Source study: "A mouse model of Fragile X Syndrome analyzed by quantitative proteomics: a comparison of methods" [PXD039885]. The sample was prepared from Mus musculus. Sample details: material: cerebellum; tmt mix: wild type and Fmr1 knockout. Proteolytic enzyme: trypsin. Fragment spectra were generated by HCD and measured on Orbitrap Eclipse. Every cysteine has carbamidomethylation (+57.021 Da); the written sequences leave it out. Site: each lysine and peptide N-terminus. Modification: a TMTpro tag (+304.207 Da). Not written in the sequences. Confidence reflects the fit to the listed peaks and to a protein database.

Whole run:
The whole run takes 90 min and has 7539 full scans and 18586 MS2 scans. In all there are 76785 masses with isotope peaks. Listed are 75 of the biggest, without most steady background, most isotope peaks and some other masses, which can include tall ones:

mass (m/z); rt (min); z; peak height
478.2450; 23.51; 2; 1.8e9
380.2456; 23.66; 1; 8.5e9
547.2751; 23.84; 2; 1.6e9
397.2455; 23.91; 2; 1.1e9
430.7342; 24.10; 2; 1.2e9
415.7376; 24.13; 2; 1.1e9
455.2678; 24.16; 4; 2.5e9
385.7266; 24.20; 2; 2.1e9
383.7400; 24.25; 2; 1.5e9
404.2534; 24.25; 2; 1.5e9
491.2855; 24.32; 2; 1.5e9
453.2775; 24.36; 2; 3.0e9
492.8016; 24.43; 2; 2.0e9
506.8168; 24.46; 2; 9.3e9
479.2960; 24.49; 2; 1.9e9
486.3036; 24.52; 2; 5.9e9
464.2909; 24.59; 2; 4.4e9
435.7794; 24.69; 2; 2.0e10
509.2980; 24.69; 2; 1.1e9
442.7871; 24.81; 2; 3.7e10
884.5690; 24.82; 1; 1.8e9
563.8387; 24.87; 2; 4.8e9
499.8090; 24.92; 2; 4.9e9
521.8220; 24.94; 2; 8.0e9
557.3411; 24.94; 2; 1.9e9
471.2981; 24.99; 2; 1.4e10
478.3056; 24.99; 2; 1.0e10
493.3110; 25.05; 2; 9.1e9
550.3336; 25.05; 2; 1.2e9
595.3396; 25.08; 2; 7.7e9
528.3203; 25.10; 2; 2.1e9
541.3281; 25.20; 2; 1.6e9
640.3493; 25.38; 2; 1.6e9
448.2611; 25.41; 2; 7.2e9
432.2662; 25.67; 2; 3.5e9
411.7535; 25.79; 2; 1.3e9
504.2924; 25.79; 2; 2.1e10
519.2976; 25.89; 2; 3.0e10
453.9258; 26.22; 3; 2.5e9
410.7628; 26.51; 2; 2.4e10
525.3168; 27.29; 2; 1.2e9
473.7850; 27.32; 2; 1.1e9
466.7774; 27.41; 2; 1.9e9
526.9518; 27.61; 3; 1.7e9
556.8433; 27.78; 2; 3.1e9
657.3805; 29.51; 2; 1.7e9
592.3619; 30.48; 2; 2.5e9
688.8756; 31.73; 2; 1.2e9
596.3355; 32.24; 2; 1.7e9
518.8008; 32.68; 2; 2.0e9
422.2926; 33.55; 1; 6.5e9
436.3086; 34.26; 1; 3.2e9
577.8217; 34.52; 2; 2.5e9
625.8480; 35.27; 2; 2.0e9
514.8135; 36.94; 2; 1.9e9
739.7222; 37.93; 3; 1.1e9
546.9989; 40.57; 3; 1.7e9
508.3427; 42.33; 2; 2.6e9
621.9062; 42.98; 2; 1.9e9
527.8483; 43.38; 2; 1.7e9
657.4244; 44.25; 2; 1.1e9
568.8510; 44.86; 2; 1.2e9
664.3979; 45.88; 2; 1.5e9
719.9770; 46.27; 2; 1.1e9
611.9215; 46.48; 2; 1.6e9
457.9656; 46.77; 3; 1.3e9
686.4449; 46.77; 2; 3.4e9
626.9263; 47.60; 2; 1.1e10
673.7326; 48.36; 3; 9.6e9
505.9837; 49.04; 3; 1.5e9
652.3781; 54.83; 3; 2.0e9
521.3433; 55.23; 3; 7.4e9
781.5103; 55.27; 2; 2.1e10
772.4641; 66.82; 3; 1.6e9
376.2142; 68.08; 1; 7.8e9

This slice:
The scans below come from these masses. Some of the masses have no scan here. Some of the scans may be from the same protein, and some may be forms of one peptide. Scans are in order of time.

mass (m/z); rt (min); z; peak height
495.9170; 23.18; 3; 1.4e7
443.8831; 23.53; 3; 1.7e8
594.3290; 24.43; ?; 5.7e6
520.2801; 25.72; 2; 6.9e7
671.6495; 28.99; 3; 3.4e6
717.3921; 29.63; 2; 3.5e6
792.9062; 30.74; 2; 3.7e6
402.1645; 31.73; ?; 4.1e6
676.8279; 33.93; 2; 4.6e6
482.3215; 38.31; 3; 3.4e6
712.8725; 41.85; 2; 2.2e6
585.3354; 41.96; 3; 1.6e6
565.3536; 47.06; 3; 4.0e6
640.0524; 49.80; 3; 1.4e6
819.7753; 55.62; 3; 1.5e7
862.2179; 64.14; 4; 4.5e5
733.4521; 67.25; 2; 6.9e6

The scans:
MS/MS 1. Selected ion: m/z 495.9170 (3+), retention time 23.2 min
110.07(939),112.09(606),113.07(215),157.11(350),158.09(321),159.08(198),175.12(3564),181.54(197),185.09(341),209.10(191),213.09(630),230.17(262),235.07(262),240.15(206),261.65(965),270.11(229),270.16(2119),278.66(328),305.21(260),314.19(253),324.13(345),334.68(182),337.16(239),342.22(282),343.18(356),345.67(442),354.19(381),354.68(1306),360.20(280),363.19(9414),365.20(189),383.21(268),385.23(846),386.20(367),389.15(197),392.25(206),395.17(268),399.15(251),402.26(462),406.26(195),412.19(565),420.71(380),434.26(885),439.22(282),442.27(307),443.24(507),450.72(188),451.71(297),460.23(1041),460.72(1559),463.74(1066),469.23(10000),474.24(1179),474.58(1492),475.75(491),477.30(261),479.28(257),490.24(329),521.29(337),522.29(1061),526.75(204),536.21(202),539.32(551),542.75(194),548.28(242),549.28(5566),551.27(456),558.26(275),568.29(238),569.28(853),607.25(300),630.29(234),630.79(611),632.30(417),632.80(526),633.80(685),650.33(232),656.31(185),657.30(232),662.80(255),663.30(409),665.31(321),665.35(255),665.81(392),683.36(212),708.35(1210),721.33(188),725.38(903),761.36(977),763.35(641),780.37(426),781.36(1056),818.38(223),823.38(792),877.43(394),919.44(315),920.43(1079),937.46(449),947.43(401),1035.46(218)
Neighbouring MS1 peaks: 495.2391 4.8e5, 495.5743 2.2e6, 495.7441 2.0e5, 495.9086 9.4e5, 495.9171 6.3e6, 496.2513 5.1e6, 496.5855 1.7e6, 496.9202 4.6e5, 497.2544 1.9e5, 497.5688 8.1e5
Possible peptides:
  EDPDGEHARR (firm, 99%)
Explained peaks:
  469.23 y8++
  363.19 y6++
  549.28 b2
  175.12 y1
  270.16 y4++
  460.72 y8-NH3++
  354.68 y6-NH3++
  708.35 y6-NH3
  920.43 y8-NH3
  522.29 y4-NH3
  460.23 y8-H2O++
  761.36 b4
  261.65 y4-NH3++
  110.07 imm H
  725.38 y6
  434.26 b1
  385.23 y3-NH3
  823.38 y7-NH3
  213.09 internal DP
  112.09 imm R-NH3
  412.19 y7-NH3++
  539.32 y4
  402.26 y3
  937.46 y8
  947.43 b6
  354.19 y6-H2O++
  420.71 y7++
  157.11 y1-H2O
  324.13 internal GEH
  185.09 internal DP-CO
  521.29 a2
  490.24 p-NH3+++
  158.09 y1-NH3
  919.44 y8-H2O
  607.25 internal PDGEHA
  395.17 internal GEHA
  305.21 cleaved tag
  314.19 y2-NH3
  399.15 internal PDGE
  270.11 internal PDG
  818.38 b5
  1035.46 y9-NH3
  526.75 y9++
  536.21 internal PDGEH
  406.26 a1
  542.75 b7++
  209.10 internal HA
  365.20 internal HAR
  334.68 y5++

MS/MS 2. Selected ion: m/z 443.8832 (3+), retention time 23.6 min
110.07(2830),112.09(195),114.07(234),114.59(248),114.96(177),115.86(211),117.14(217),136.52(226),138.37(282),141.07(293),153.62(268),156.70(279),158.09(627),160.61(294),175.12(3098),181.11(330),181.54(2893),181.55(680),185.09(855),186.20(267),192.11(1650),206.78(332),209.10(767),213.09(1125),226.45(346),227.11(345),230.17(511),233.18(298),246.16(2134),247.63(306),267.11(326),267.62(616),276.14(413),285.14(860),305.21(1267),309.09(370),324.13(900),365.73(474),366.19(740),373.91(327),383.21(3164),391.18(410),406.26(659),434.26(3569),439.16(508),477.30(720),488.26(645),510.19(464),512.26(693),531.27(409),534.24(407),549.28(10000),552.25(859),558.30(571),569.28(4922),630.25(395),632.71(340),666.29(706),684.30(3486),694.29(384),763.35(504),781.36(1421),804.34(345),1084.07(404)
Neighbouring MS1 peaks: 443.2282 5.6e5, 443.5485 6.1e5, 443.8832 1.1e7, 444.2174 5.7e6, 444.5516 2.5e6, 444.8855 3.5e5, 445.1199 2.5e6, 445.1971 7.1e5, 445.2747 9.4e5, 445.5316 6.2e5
Against scan 1, this peptide measures about 156.10 Da lighter. Shared peaks include scan 1's b1, b2 and y1. Moved by the same mass, divided by the ion's charge: scan 1's y3 to 246.16 (y2 here), y4 to 383.21 (y3 here), y4++ to 192.11 (y3++ here), y6 to 569.28 (y5 here), y6++ to 285.14 (y5++ here).
Possible peptides:
  EDPDGEHAR (firm, 99%)
Explained peaks:
  549.28 b2
  569.28 y5
  434.26 b1
  684.30 y6
  383.21 y3
  175.12 y1
  110.07 imm H
  246.16 y2
  192.11 y3++
  781.36 y7
  305.21 cleaved tag
  213.09 internal DP
  324.13 internal GEH
  285.14 y5++
  552.25 y5-NH3
  185.09 internal DP-CO
  209.10 internal HA
  366.19 y3-NH3
  666.29 y6-H2O
  512.26 y4
  406.26 a1
  158.09 y1-NH3
  439.16 internal DGEH
  763.35 y7-H2O
  276.14 y5-H2O++
  391.18 y7++
  531.27 b2-H2O
  181.11 internal HA-CO
  267.11 internal EH
  247.63 y4-H2O++
  112.09 imm R-NH3

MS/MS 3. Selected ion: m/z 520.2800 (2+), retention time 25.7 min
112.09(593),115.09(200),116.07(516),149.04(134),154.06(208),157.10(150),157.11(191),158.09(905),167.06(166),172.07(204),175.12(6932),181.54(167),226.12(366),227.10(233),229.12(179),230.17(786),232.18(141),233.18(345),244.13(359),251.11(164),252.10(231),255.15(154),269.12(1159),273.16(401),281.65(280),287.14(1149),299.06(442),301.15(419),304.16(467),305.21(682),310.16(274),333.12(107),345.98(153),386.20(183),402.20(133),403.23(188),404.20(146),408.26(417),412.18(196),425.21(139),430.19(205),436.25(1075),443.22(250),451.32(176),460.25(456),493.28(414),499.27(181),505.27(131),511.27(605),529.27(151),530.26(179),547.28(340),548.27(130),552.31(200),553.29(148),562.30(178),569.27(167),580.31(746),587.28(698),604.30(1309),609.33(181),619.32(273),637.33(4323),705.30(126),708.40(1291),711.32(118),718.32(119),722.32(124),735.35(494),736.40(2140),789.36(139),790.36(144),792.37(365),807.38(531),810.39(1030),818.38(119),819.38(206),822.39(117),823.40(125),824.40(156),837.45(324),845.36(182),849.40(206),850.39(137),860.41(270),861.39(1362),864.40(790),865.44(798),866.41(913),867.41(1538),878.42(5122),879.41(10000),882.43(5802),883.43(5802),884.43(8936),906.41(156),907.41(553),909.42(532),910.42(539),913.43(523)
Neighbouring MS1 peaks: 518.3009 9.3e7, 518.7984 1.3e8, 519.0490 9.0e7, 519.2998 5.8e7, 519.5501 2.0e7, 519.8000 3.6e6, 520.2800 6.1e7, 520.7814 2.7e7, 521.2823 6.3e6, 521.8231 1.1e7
Possible peptides:
  MGSGVER (firm, 99%)
Explained peaks:
  175.12 y1
  637.33 b4
  736.40 b5
  604.30 y6
  708.40 a5
  287.14 y2-NH3
  436.25 b1
  158.09 y1-NH3
  865.44 b6
  580.31 b3
  587.28 y6-NH3
  305.21 cleaved tag
  511.27 p-H2O++
  112.09 imm R-NH3
  304.16 y2
  460.25 y4
  301.15 internal GSGV
  408.26 a1
  493.28 b2
  226.12 internal SGV-H2O
  244.13 internal SGV
  547.28 y5
  837.45 a6
  619.32 b4-H2O
  443.22 y4-NH3
  552.31 a3
  157.11 y1-H2O
  403.23 y3
  386.20 y3-NH3
  609.33 a4
  530.26 y5-NH3
  562.30 b3-H2O
  529.27 y5-H2O

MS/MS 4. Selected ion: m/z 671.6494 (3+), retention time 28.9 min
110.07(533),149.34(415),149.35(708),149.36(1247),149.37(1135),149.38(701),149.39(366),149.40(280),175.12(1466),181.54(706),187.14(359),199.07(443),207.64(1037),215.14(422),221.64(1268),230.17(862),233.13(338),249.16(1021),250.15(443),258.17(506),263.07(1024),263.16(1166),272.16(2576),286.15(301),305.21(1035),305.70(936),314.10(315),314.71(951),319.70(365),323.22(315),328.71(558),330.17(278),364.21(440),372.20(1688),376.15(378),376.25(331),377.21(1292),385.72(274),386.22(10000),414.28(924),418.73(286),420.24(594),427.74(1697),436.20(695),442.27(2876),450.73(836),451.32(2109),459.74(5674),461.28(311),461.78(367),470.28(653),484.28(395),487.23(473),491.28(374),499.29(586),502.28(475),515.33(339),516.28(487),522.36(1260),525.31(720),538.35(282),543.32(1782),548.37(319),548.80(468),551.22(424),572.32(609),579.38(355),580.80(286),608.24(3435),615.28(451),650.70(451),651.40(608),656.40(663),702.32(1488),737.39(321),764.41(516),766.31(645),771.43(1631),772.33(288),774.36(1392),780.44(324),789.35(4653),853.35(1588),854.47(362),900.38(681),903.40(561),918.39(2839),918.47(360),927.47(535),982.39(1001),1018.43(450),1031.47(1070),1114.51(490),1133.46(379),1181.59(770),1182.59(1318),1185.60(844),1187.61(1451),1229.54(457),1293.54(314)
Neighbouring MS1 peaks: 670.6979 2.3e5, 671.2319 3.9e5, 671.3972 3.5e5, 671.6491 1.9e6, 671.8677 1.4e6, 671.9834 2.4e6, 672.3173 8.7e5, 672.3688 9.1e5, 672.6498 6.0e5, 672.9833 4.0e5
Possible peptides:
  HTLDM[+15.9949]LESSQDNM[+15.9949]R (firm, 99%)
Explained peaks:
  386.22 b4++
  459.74 b5++
  789.35 y7-CH4SO
  442.27 b1
  918.39 y8-CH4SO
  272.16 b2++
  543.32 b2
  372.20 y3-CH4SO
  771.43 b4
  853.35 y7
  702.32 y6-CH4SO
  175.12 y1
  377.21 b4-H2O++
  221.64 b1++
  263.16 b2-H2O++
  1031.47 y9-CH4SO
  305.21 cleaved tag
  263.07 internal DM[+15.9949]
  982.39 y8
  414.28 a1
  450.73 b5-H2O++
  525.31 b2-H2O
  436.20 y3
  656.40 b3
  766.31 y6
  328.71 b3++
  110.07 imm H
  516.28 b6++
  487.23 y4-CH4SO
  615.28 y5-CH4SO
  551.22 y4
  215.14 internal TL
  376.15 internal LDM[+15.9949]
  319.70 b3-H2O++
  854.47 b5-CH4SO
  918.47 b5
  187.14 internal TL-CO
  515.33 a2
  1293.54 y11-CH4SO
  580.80 b7++
  330.17 internal TLD

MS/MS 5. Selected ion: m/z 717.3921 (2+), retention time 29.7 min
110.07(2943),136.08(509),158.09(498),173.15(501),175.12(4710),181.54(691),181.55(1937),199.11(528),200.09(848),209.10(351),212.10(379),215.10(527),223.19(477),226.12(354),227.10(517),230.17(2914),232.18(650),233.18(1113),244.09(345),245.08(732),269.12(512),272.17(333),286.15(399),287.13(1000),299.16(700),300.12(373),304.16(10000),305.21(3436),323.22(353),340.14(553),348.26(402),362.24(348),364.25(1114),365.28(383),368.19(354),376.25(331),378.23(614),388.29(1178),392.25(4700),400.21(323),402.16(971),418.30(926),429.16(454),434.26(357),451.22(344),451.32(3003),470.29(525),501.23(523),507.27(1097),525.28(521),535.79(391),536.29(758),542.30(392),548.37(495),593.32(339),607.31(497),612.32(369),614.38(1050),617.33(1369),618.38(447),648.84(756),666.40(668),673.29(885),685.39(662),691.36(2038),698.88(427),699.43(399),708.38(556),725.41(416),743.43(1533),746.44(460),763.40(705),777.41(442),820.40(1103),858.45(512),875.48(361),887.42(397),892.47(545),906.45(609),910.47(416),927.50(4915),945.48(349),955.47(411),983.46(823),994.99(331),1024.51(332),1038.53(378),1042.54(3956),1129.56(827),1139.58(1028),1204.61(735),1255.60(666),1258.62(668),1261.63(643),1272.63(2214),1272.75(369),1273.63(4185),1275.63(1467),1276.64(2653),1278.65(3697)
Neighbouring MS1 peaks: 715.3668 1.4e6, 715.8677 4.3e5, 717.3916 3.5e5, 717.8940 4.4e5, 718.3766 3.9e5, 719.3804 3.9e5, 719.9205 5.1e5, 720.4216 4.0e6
Possible peptides:
  SPSDEYK (firm, 99%)
Explained peaks:
  392.25 b1
  1042.54 y6
  305.21 cleaved tag
  451.32 y1
  691.36 b4
  743.43 y3
  364.25 a1
  820.40 b5
  614.38 y2
  983.46 b6
  708.38 p-H2O++
  858.45 y4
  136.08 imm Y
  429.16 internal PSDE
  725.41 y3-H2O
  955.47 a6
  300.12 internal PSD
  945.48 y5

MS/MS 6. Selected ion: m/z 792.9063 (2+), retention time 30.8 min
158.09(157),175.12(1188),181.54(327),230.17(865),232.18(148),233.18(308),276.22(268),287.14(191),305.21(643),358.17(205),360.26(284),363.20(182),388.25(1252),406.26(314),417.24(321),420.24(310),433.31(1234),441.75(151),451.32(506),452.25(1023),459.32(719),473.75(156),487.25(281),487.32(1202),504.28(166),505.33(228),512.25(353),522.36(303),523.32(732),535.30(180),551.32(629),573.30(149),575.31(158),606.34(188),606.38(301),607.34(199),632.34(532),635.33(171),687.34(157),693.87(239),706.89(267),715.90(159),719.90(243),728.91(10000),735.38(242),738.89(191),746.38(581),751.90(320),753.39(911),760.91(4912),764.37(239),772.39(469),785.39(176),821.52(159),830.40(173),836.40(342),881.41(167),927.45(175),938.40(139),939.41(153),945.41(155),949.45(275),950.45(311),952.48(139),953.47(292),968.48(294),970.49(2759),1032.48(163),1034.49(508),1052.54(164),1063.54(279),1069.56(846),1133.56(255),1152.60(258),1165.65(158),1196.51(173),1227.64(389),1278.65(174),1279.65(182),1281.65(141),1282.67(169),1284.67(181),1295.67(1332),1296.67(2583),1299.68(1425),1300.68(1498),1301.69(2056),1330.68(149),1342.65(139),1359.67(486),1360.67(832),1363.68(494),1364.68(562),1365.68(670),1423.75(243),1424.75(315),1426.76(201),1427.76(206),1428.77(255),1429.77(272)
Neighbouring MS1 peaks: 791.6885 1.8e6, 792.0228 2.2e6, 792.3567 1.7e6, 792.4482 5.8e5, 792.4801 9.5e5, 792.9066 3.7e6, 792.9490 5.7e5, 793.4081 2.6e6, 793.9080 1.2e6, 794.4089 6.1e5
Possible peptides:
  M[+15.9949]VPTGM[+15.9949]GASLER (good, 90%)
Explained peaks:
  760.91 p-CH4SO++
  970.49 y10-CH4SO
  487.32 b2-CH4SO
  175.12 y1
  452.25 b1
  1069.56 y11-CH4SO
  523.32 a2
  305.21 cleaved tag
  551.32 b2
  632.34 y6
  1034.49 y10
  772.39 y8-CH4SO
  836.40 y8
  417.24 y3
  953.47 b6
  487.25 y4-NH3
  1133.56 y11
  287.14 y2-NH3
  504.28 y4
  575.31 y5
  158.09 y1-NH3
  1281.65 b10
Probable co-eluting peptide: TEAEGGDDDLQTTEEDTSR/3 at m/z 791.69, with y3 363.20, b2 535.30, b3 606.34, b4 735.38, y8 938.40

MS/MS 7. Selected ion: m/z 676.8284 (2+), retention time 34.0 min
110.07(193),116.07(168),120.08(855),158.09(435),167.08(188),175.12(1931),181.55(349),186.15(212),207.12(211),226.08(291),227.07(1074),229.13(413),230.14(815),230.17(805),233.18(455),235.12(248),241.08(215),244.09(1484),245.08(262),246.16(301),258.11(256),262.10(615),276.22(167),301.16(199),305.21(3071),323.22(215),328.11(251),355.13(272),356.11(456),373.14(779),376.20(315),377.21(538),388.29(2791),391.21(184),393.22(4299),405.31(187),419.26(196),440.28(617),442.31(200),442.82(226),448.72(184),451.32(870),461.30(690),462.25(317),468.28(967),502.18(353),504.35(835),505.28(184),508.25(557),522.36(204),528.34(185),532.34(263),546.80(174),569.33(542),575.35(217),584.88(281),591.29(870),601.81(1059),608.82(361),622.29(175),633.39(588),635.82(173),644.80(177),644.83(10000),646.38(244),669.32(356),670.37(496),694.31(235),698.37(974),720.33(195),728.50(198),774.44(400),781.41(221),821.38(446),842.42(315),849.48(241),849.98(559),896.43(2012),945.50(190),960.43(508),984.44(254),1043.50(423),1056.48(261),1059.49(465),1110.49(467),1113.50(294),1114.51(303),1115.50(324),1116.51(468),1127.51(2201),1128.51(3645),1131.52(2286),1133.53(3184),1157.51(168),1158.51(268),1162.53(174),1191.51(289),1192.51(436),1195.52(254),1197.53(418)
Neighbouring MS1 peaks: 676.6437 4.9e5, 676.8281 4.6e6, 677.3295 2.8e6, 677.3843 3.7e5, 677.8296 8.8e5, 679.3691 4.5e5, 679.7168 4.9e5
Possible peptides:
  YTEM[+15.9949]DFAR (firm, 99%)
Explained peaks:
  644.83 p-CH4SO++
  393.22 y3
  305.21 cleaved tag
  896.43 b5-CH4SO
  175.12 y1
  698.37 b3
  468.28 b1
  591.29 y5-CH4SO
  120.08 imm F
  440.28 a1
  508.25 y4
  569.33 b2
  960.43 b5
  670.37 a3
  821.38 y7-CH4SO
  158.09 y1-NH3
  1043.50 b6-CH4SO
  229.13 y2-NH3
  376.20 y3-NH3
  246.16 y2
  781.41 b4-CH4SO
  720.33 y6-CH4SO

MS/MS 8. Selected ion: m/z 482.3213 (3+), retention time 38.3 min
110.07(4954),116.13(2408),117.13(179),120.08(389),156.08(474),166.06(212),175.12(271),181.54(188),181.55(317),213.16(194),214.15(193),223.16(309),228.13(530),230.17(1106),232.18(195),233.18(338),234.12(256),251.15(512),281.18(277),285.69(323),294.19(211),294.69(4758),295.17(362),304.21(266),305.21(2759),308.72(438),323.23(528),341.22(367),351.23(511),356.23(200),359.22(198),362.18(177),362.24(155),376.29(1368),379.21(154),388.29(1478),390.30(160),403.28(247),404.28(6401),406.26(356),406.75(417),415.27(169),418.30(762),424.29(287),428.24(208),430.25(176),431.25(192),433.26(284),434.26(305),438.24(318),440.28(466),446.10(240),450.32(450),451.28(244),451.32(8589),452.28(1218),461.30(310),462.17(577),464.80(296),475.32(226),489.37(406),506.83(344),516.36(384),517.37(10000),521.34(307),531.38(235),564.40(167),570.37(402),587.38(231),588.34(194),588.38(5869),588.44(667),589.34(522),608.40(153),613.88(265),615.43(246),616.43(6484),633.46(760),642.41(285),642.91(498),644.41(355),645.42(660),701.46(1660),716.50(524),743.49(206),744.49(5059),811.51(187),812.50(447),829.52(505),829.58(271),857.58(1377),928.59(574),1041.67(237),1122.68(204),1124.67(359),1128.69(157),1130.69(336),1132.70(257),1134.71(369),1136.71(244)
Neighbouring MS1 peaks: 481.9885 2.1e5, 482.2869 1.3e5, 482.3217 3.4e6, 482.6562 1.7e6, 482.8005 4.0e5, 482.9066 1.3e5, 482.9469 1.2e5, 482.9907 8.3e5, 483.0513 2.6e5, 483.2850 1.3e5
Possible peptides:
  VIVQLHK (firm, 99%)
Explained peaks:
  517.37 b2
  451.32 y1
  616.43 b3
  404.28 b1
  588.38 y2
  744.49 b4
  110.07 imm H
  294.69 y2++
  305.21 cleaved tag
  701.46 y3
  857.58 b5
  376.29 a1
  588.44 a3
  928.59 y5
  228.13 internal VQ
  716.50 a4
  251.15 internal LH
  351.23 y3++
  829.52 y4
  812.50 y4-NH3
  406.75 y4-NH3++
  489.37 a2
  570.37 y2-H2O
  341.22 internal IVQ
  223.16 internal LH-CO
  521.34 y6++
  464.80 y5++
  829.58 a5
  1041.67 y6
  213.16 internal IV
  811.51 y4-H2O
  415.27 y4++
  379.21 internal QLH

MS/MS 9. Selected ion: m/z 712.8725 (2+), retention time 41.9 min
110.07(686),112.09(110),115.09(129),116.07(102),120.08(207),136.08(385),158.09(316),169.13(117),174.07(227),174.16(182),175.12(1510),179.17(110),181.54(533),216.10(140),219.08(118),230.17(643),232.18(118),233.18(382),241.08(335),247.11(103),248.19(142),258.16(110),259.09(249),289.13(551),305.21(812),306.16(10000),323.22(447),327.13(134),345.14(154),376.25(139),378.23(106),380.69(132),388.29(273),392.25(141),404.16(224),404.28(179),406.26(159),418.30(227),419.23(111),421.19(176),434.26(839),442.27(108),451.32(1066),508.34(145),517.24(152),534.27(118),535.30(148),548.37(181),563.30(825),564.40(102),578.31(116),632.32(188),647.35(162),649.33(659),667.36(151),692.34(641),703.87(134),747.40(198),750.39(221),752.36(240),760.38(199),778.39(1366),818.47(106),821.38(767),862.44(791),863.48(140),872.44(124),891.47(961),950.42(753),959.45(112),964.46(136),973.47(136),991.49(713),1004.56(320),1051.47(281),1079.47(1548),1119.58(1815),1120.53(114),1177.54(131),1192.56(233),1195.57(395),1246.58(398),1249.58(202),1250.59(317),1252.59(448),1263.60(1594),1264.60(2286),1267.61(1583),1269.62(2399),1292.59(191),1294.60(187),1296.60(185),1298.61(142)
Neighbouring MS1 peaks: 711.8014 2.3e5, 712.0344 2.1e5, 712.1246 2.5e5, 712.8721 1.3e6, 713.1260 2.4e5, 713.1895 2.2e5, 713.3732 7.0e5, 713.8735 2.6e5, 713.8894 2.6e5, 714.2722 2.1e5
Possible peptides:
  EESQLLDMR (firm, 99%)
Explained peaks:
  306.16 y2
  1119.58 b7
  175.12 y1
  778.39 b4
  891.47 b5
  434.26 b1
  563.30 b2
  305.21 cleaved tag
  862.44 y7
  991.49 y8
  289.13 y2-NH3
  1004.56 b6
  158.09 y1-NH3
  404.16 y3-NH3
  750.39 a4
  760.38 b4-H2O
  632.32 b3-H2O
  421.19 y3
  647.35 y5
  406.26 a1
  345.14 internal ESQ
  517.24 y4-NH3
  535.30 a2
  863.48 a5
  216.10 internal SQ
  973.47 y8-H2O
  327.13 internal ESQ-H2O
  703.87 p-H2O++
  534.27 y4
  112.09 imm R-NH3

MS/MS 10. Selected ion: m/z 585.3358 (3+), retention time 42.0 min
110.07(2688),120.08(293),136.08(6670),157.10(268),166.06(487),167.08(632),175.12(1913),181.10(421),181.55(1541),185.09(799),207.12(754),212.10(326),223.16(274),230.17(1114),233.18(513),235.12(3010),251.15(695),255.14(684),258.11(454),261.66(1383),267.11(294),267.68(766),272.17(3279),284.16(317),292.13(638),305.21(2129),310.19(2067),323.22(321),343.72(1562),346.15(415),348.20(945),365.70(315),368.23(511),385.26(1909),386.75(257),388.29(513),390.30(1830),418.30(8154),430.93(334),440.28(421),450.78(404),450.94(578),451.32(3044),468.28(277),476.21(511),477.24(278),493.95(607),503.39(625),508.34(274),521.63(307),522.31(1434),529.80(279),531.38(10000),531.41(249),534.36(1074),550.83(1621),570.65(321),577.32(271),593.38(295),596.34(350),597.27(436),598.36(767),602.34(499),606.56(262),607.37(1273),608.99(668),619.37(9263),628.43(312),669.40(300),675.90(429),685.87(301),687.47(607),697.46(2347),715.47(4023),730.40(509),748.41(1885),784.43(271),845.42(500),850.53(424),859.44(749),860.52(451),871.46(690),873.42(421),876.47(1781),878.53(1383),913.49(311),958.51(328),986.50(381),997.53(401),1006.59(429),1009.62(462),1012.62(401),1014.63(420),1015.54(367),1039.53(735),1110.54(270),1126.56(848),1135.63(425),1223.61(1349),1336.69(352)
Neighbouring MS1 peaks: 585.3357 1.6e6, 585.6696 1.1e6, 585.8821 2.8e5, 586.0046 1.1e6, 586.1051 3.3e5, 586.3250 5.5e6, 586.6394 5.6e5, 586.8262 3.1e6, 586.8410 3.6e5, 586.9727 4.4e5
Possible peptides:
  ILPSYQEPHLPR (firm, 99%)
Explained peaks:
  531.38 b2
  619.37 y5
  418.30 b1
  136.08 imm Y
  715.47 b4
  272.17 y2
  235.12 internal PH
  110.07 imm H
  697.46 b4-H2O
  305.21 cleaved tag
  310.19 y5++
  175.12 y1
  385.26 y3
  748.41 y6
  390.30 a1
  876.47 y7
  522.31 y4
  261.66 y4++
  878.53 b5
  1223.61 y10
  348.20 internal PHL
  1126.56 y9
  185.09 internal PS
  207.12 internal PH-CO
  859.44 y7-NH3
  1039.53 y8
  251.15 internal HL
  255.14 y2-NH3
  292.13 internal YQ
  167.08 internal PS-H2O
  503.39 a2
  687.47 a4
  368.23 y3-NH3
  476.21 internal PSYQ
  730.40 y6-H2O
  602.34 y5-NH3
  258.11 internal QE
  860.52 b5-H2O
  1006.59 b6
  1135.63 b7
  850.53 a5
  1336.69 y11
  365.70 y6-H2O++
  628.43 b3
  477.24 internal EPHL
  223.16 internal HL-CO
  157.10 internal PS-CO

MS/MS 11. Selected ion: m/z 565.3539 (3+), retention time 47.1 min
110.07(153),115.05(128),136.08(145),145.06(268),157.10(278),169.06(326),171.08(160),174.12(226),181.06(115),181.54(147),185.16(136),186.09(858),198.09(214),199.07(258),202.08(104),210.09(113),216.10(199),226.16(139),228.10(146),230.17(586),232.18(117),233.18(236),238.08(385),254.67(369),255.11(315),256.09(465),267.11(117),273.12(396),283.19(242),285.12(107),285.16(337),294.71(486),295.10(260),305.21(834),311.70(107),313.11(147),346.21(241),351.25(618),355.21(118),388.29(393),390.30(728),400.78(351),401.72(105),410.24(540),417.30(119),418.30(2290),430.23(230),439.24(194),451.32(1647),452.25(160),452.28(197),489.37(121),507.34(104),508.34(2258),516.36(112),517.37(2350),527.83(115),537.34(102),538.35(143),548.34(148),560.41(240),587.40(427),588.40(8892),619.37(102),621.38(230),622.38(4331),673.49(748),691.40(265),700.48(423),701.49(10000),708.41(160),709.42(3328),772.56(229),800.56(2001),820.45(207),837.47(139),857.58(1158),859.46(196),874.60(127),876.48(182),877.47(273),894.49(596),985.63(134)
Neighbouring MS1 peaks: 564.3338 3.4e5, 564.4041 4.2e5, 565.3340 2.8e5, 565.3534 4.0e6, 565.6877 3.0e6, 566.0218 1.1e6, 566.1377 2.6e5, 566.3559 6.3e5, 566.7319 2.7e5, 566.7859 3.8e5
Possible peptides:
  IVALVGQSGGGK (firm, 99%)
Explained peaks:
  701.49 b4
  588.40 b3
  622.38 y4
  709.42 y5
  517.37 b2
  418.30 b1
  508.34 y2
  800.56 b5
  451.32 y1
  857.58 b6
  186.09 internal GQ
  305.21 cleaved tag
  673.49 a4
  390.30 a1
  894.49 y7
  410.24 y6-H2O++
  273.12 internal GQS
  254.67 y2++
  285.16 internal VGQ
  255.11 internal GQS-H2O
  157.10 internal VG
  877.47 y7-NH3
  145.06 internal SG
  691.40 y5-H2O
  283.19 y3++
  346.21 y5-H2O++
  560.41 a3
  772.56 a5
  198.09 internal QS-H2O
  820.45 y6-NH3
  216.10 internal QS
  439.24 y7-NH3++
  876.48 y7-H2O
  548.34 y3-NH3
  226.16 y1++
  837.47 y6
  985.63 b7
  115.05 internal GG
  489.37 a2
  355.21 y5++
  311.70 y4++
  202.08 internal SGG

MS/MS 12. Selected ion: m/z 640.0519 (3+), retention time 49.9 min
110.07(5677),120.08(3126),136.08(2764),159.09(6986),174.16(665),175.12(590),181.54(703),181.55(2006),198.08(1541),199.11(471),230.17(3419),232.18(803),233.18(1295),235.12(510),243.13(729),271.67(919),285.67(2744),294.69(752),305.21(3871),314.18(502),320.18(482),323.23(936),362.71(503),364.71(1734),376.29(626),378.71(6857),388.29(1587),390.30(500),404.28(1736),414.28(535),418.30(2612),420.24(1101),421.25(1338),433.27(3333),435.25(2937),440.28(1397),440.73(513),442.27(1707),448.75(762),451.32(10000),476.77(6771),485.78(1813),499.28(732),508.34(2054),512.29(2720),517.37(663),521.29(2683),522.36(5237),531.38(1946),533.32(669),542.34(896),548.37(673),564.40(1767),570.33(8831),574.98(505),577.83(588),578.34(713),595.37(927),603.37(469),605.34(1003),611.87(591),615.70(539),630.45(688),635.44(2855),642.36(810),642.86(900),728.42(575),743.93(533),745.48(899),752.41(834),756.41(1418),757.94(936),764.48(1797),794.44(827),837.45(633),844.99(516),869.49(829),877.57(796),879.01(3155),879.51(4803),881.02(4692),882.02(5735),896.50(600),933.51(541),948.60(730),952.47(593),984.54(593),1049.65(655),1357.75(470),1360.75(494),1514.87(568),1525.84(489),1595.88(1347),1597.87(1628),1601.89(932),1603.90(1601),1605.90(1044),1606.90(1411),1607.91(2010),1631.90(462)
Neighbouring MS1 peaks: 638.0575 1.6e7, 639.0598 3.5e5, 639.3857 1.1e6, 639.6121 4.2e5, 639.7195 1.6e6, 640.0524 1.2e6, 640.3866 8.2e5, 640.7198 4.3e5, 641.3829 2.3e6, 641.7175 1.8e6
Possible peptides:
  QHWITALELAK (firm, 99%)
Explained peaks:
  451.32 y1
  570.33 b2
  159.09 imm W
  378.71 b3++
  476.77 b5-H2O++
  110.07 imm H
  522.36 y2
  305.21 cleaved tag
  433.27 b1
  435.25 b4++
  635.44 y3
  285.67 b2++
  512.29 b6-H2O++
  521.29 b6++
  485.78 b5++
  764.48 y4
  756.41 b3
  642.86 b8++ 13C
  542.34 a2
  869.49 b4
  642.36 b8++
  877.57 y5
  948.60 y6
  243.13 internal LE
  578.34 b7++ 13C
  1049.65 y7
  577.83 b7++
  728.42 a3

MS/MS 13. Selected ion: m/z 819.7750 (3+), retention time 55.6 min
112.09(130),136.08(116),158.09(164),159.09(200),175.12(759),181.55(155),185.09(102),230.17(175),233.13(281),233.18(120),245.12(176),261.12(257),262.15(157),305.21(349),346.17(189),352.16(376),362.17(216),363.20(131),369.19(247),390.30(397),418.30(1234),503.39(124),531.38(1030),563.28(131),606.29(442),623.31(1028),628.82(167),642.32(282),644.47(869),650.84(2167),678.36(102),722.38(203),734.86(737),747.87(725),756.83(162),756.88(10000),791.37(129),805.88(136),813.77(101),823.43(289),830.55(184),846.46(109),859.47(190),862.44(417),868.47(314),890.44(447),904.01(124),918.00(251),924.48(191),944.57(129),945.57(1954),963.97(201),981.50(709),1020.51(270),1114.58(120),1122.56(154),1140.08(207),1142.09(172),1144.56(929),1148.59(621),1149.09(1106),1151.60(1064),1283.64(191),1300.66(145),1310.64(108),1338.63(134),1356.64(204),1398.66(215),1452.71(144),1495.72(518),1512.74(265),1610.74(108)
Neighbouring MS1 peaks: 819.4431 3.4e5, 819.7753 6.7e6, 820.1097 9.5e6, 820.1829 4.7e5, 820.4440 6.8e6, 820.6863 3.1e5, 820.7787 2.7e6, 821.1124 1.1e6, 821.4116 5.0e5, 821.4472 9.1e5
Possible peptides:
  LILWDPDRYGTTVPYTSR (firm, 99%)
Explained peaks:
  756.88 y13++
  650.84 y11++
  945.57 b5
  418.30 b1
  531.38 b2
  623.31 y5
  1144.56 y10
  644.47 b3
  175.12 y1
  747.87 y13-H2O++
  981.50 y9
  1495.72 y13-NH3
  606.29 y5-NH3
  390.30 a1
  305.21 cleaved tag
  868.47 b12++
  823.43 y7
  642.32 y11-NH3++
  233.13 internal PY-CO
  1020.51 y17++
  1512.74 y13
  261.12 internal PY
  918.00 b13++
  369.19 internal PDR
  362.17 internal PYT
  1398.66 y12-NH3
  722.38 y6
  963.97 y16++
  159.09 imm W
  1283.64 y11-NH3
  924.48 y8
  859.47 b12-H2O++
  346.17 y3-NH3
  830.55 b4
  245.12 y2-NH3
  158.09 y1-NH3
  262.15 y2
  1300.66 y11
  805.88 y14-NH3++
  363.20 y3
  112.09 imm R-NH3
  503.39 a2
  136.08 imm Y
  1610.74 y14-NH3
  813.77 p-H2O+++

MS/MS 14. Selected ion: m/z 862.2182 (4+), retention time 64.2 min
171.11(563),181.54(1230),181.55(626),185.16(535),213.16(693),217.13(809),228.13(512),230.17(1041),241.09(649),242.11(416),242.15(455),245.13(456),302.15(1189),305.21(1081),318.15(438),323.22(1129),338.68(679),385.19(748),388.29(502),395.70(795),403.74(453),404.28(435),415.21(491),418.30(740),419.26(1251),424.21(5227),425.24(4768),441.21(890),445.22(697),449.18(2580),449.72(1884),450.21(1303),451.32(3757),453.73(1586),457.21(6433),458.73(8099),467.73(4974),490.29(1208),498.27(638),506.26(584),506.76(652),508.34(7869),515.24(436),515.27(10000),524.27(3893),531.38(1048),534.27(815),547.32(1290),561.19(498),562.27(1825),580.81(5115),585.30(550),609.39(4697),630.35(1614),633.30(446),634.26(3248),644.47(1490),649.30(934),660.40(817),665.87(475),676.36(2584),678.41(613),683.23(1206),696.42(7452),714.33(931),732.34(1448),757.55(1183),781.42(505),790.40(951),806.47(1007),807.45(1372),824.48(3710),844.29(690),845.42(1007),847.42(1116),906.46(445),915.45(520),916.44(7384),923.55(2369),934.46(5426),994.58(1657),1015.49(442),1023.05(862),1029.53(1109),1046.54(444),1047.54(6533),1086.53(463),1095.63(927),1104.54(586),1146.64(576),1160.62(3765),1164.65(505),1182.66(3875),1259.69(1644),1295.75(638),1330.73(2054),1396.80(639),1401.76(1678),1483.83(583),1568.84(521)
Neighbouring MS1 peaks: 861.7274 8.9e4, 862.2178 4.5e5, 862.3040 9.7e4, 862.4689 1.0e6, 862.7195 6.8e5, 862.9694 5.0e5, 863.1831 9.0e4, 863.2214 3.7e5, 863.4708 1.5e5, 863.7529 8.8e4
Possible peptides:
  NAGENGSLLVAAPFGM[+15.9949]LSTISTAVQSTGK (firm, 99%)
Explained peaks:
  508.34 y2
  696.42 y4
  916.44 b7-H2O
  1047.54 b8
  934.46 b7
  609.39 y3
  1182.66 y9
  1160.62 b9
  451.32 y1
  824.48 y5
  676.36 b4
  449.18 internal PFGM[+15.9949]
  923.55 y6
  1330.73 b11
  562.27 internal PFGM[+15.9949]L
  1401.76 b12
  994.58 y7
  1259.69 b10
  807.45 y5-NH3
  547.32 b3
  419.26 b1
  490.29 b2
  302.15 internal PFG
  847.42 b6
  1029.53 b8-H2O
  305.21 cleaved tag
  806.47 y5-H2O
  790.40 b5
  649.30 internal PFGM[+15.9949]LS
  1095.63 y8
  1023.05 y17++
  217.13 internal PF-CO
  213.16 internal LV
  1396.80 y11
  1295.75 y10
  678.41 y4-H2O
  1483.83 y12
  171.11 internal VA
  185.16 internal LV-CO
  228.13 internal VQ
  1164.65 y9-H2O
  245.13 internal PF
  242.15 internal VAA
  403.74 y5-H2O++
  906.46 a7
  318.15 internal GM[+15.9949]L

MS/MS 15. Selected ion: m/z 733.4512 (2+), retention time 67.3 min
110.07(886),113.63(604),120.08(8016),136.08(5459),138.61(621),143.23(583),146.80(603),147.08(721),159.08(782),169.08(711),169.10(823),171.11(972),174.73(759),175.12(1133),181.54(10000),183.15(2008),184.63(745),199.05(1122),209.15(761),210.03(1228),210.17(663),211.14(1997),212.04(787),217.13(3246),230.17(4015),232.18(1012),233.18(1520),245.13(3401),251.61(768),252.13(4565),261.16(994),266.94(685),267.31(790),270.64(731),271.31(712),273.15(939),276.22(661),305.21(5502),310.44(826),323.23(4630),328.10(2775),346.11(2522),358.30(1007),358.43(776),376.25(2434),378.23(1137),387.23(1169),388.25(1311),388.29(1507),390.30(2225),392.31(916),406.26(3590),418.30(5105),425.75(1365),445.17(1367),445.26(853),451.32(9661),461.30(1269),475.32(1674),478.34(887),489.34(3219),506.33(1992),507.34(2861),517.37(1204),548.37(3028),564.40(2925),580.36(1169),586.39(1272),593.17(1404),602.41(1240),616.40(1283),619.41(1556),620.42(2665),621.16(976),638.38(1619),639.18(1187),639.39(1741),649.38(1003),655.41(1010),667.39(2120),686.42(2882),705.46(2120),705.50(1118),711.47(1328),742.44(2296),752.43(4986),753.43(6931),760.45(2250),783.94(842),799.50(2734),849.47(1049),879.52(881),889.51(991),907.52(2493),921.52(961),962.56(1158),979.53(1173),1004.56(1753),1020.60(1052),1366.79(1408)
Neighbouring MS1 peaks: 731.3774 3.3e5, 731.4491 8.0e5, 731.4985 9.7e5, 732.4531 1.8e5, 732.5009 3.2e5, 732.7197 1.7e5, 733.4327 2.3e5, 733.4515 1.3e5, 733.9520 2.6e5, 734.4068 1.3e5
Possible peptides: unidentified

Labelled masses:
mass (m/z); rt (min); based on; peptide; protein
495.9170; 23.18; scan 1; EDPDGEHARR; Hnrnpm
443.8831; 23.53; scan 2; EDPDGEHAR; Hnrnpm
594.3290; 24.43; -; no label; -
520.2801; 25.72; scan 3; MGSGVER; Hnrnpm
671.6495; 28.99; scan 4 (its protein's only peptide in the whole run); HTLDM[+15.9949]LESSQDNM[+15.9949]R; Plcl2 (rests on one peptide)
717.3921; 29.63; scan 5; SPSDEYK; Mrto4
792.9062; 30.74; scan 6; M[+15.9949]VPTGM[+15.9949]GASLER; Hnrnpm
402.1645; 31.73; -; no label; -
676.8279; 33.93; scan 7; YTEM[+15.9949]DFAR; Mrto4
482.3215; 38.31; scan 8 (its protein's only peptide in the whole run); VIVQLHK; Zer1 (rests on one peptide)
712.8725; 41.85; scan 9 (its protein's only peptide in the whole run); EESQLLDMR; Fpgt (rests on one peptide)
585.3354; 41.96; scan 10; ILPSYQEPHLPR; Mpp2
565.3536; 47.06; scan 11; IVALVGQSGGGK; Abcb8
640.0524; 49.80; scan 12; QHWITALELAK; Osbp2
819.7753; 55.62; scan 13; LILWDPDRYGTTVPYTSR; Mpp2
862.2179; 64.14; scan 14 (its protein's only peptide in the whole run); NAGENGSLLVAAPFGM[+15.9949]LSTISTAVQSTGK; Fam114a2 (rests on one peptide)
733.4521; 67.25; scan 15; no label; -

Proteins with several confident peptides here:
- Scans 1, 2, 3 and 6: 4 peptides of Heterogeneous nuclear ribonucleoprotein M (Hnrnpm, Q9D0E1). These scans cover residues 145-154, 510-516 and 531-542 of its 729 residues.
- Scans 5 and 7: 2 peptides of mRNA turnover protein 4 homolog (Mrto4, Q9D0I8). These scans cover residues 80-86 and 119-126 of its 239 residues.
- Scans 10 and 13: 2 peptides of MAGUK p55 subfamily member 2 (Mpp2, Q9WV34). These scans cover residues 215-226 and 370-387 of its 552 residues.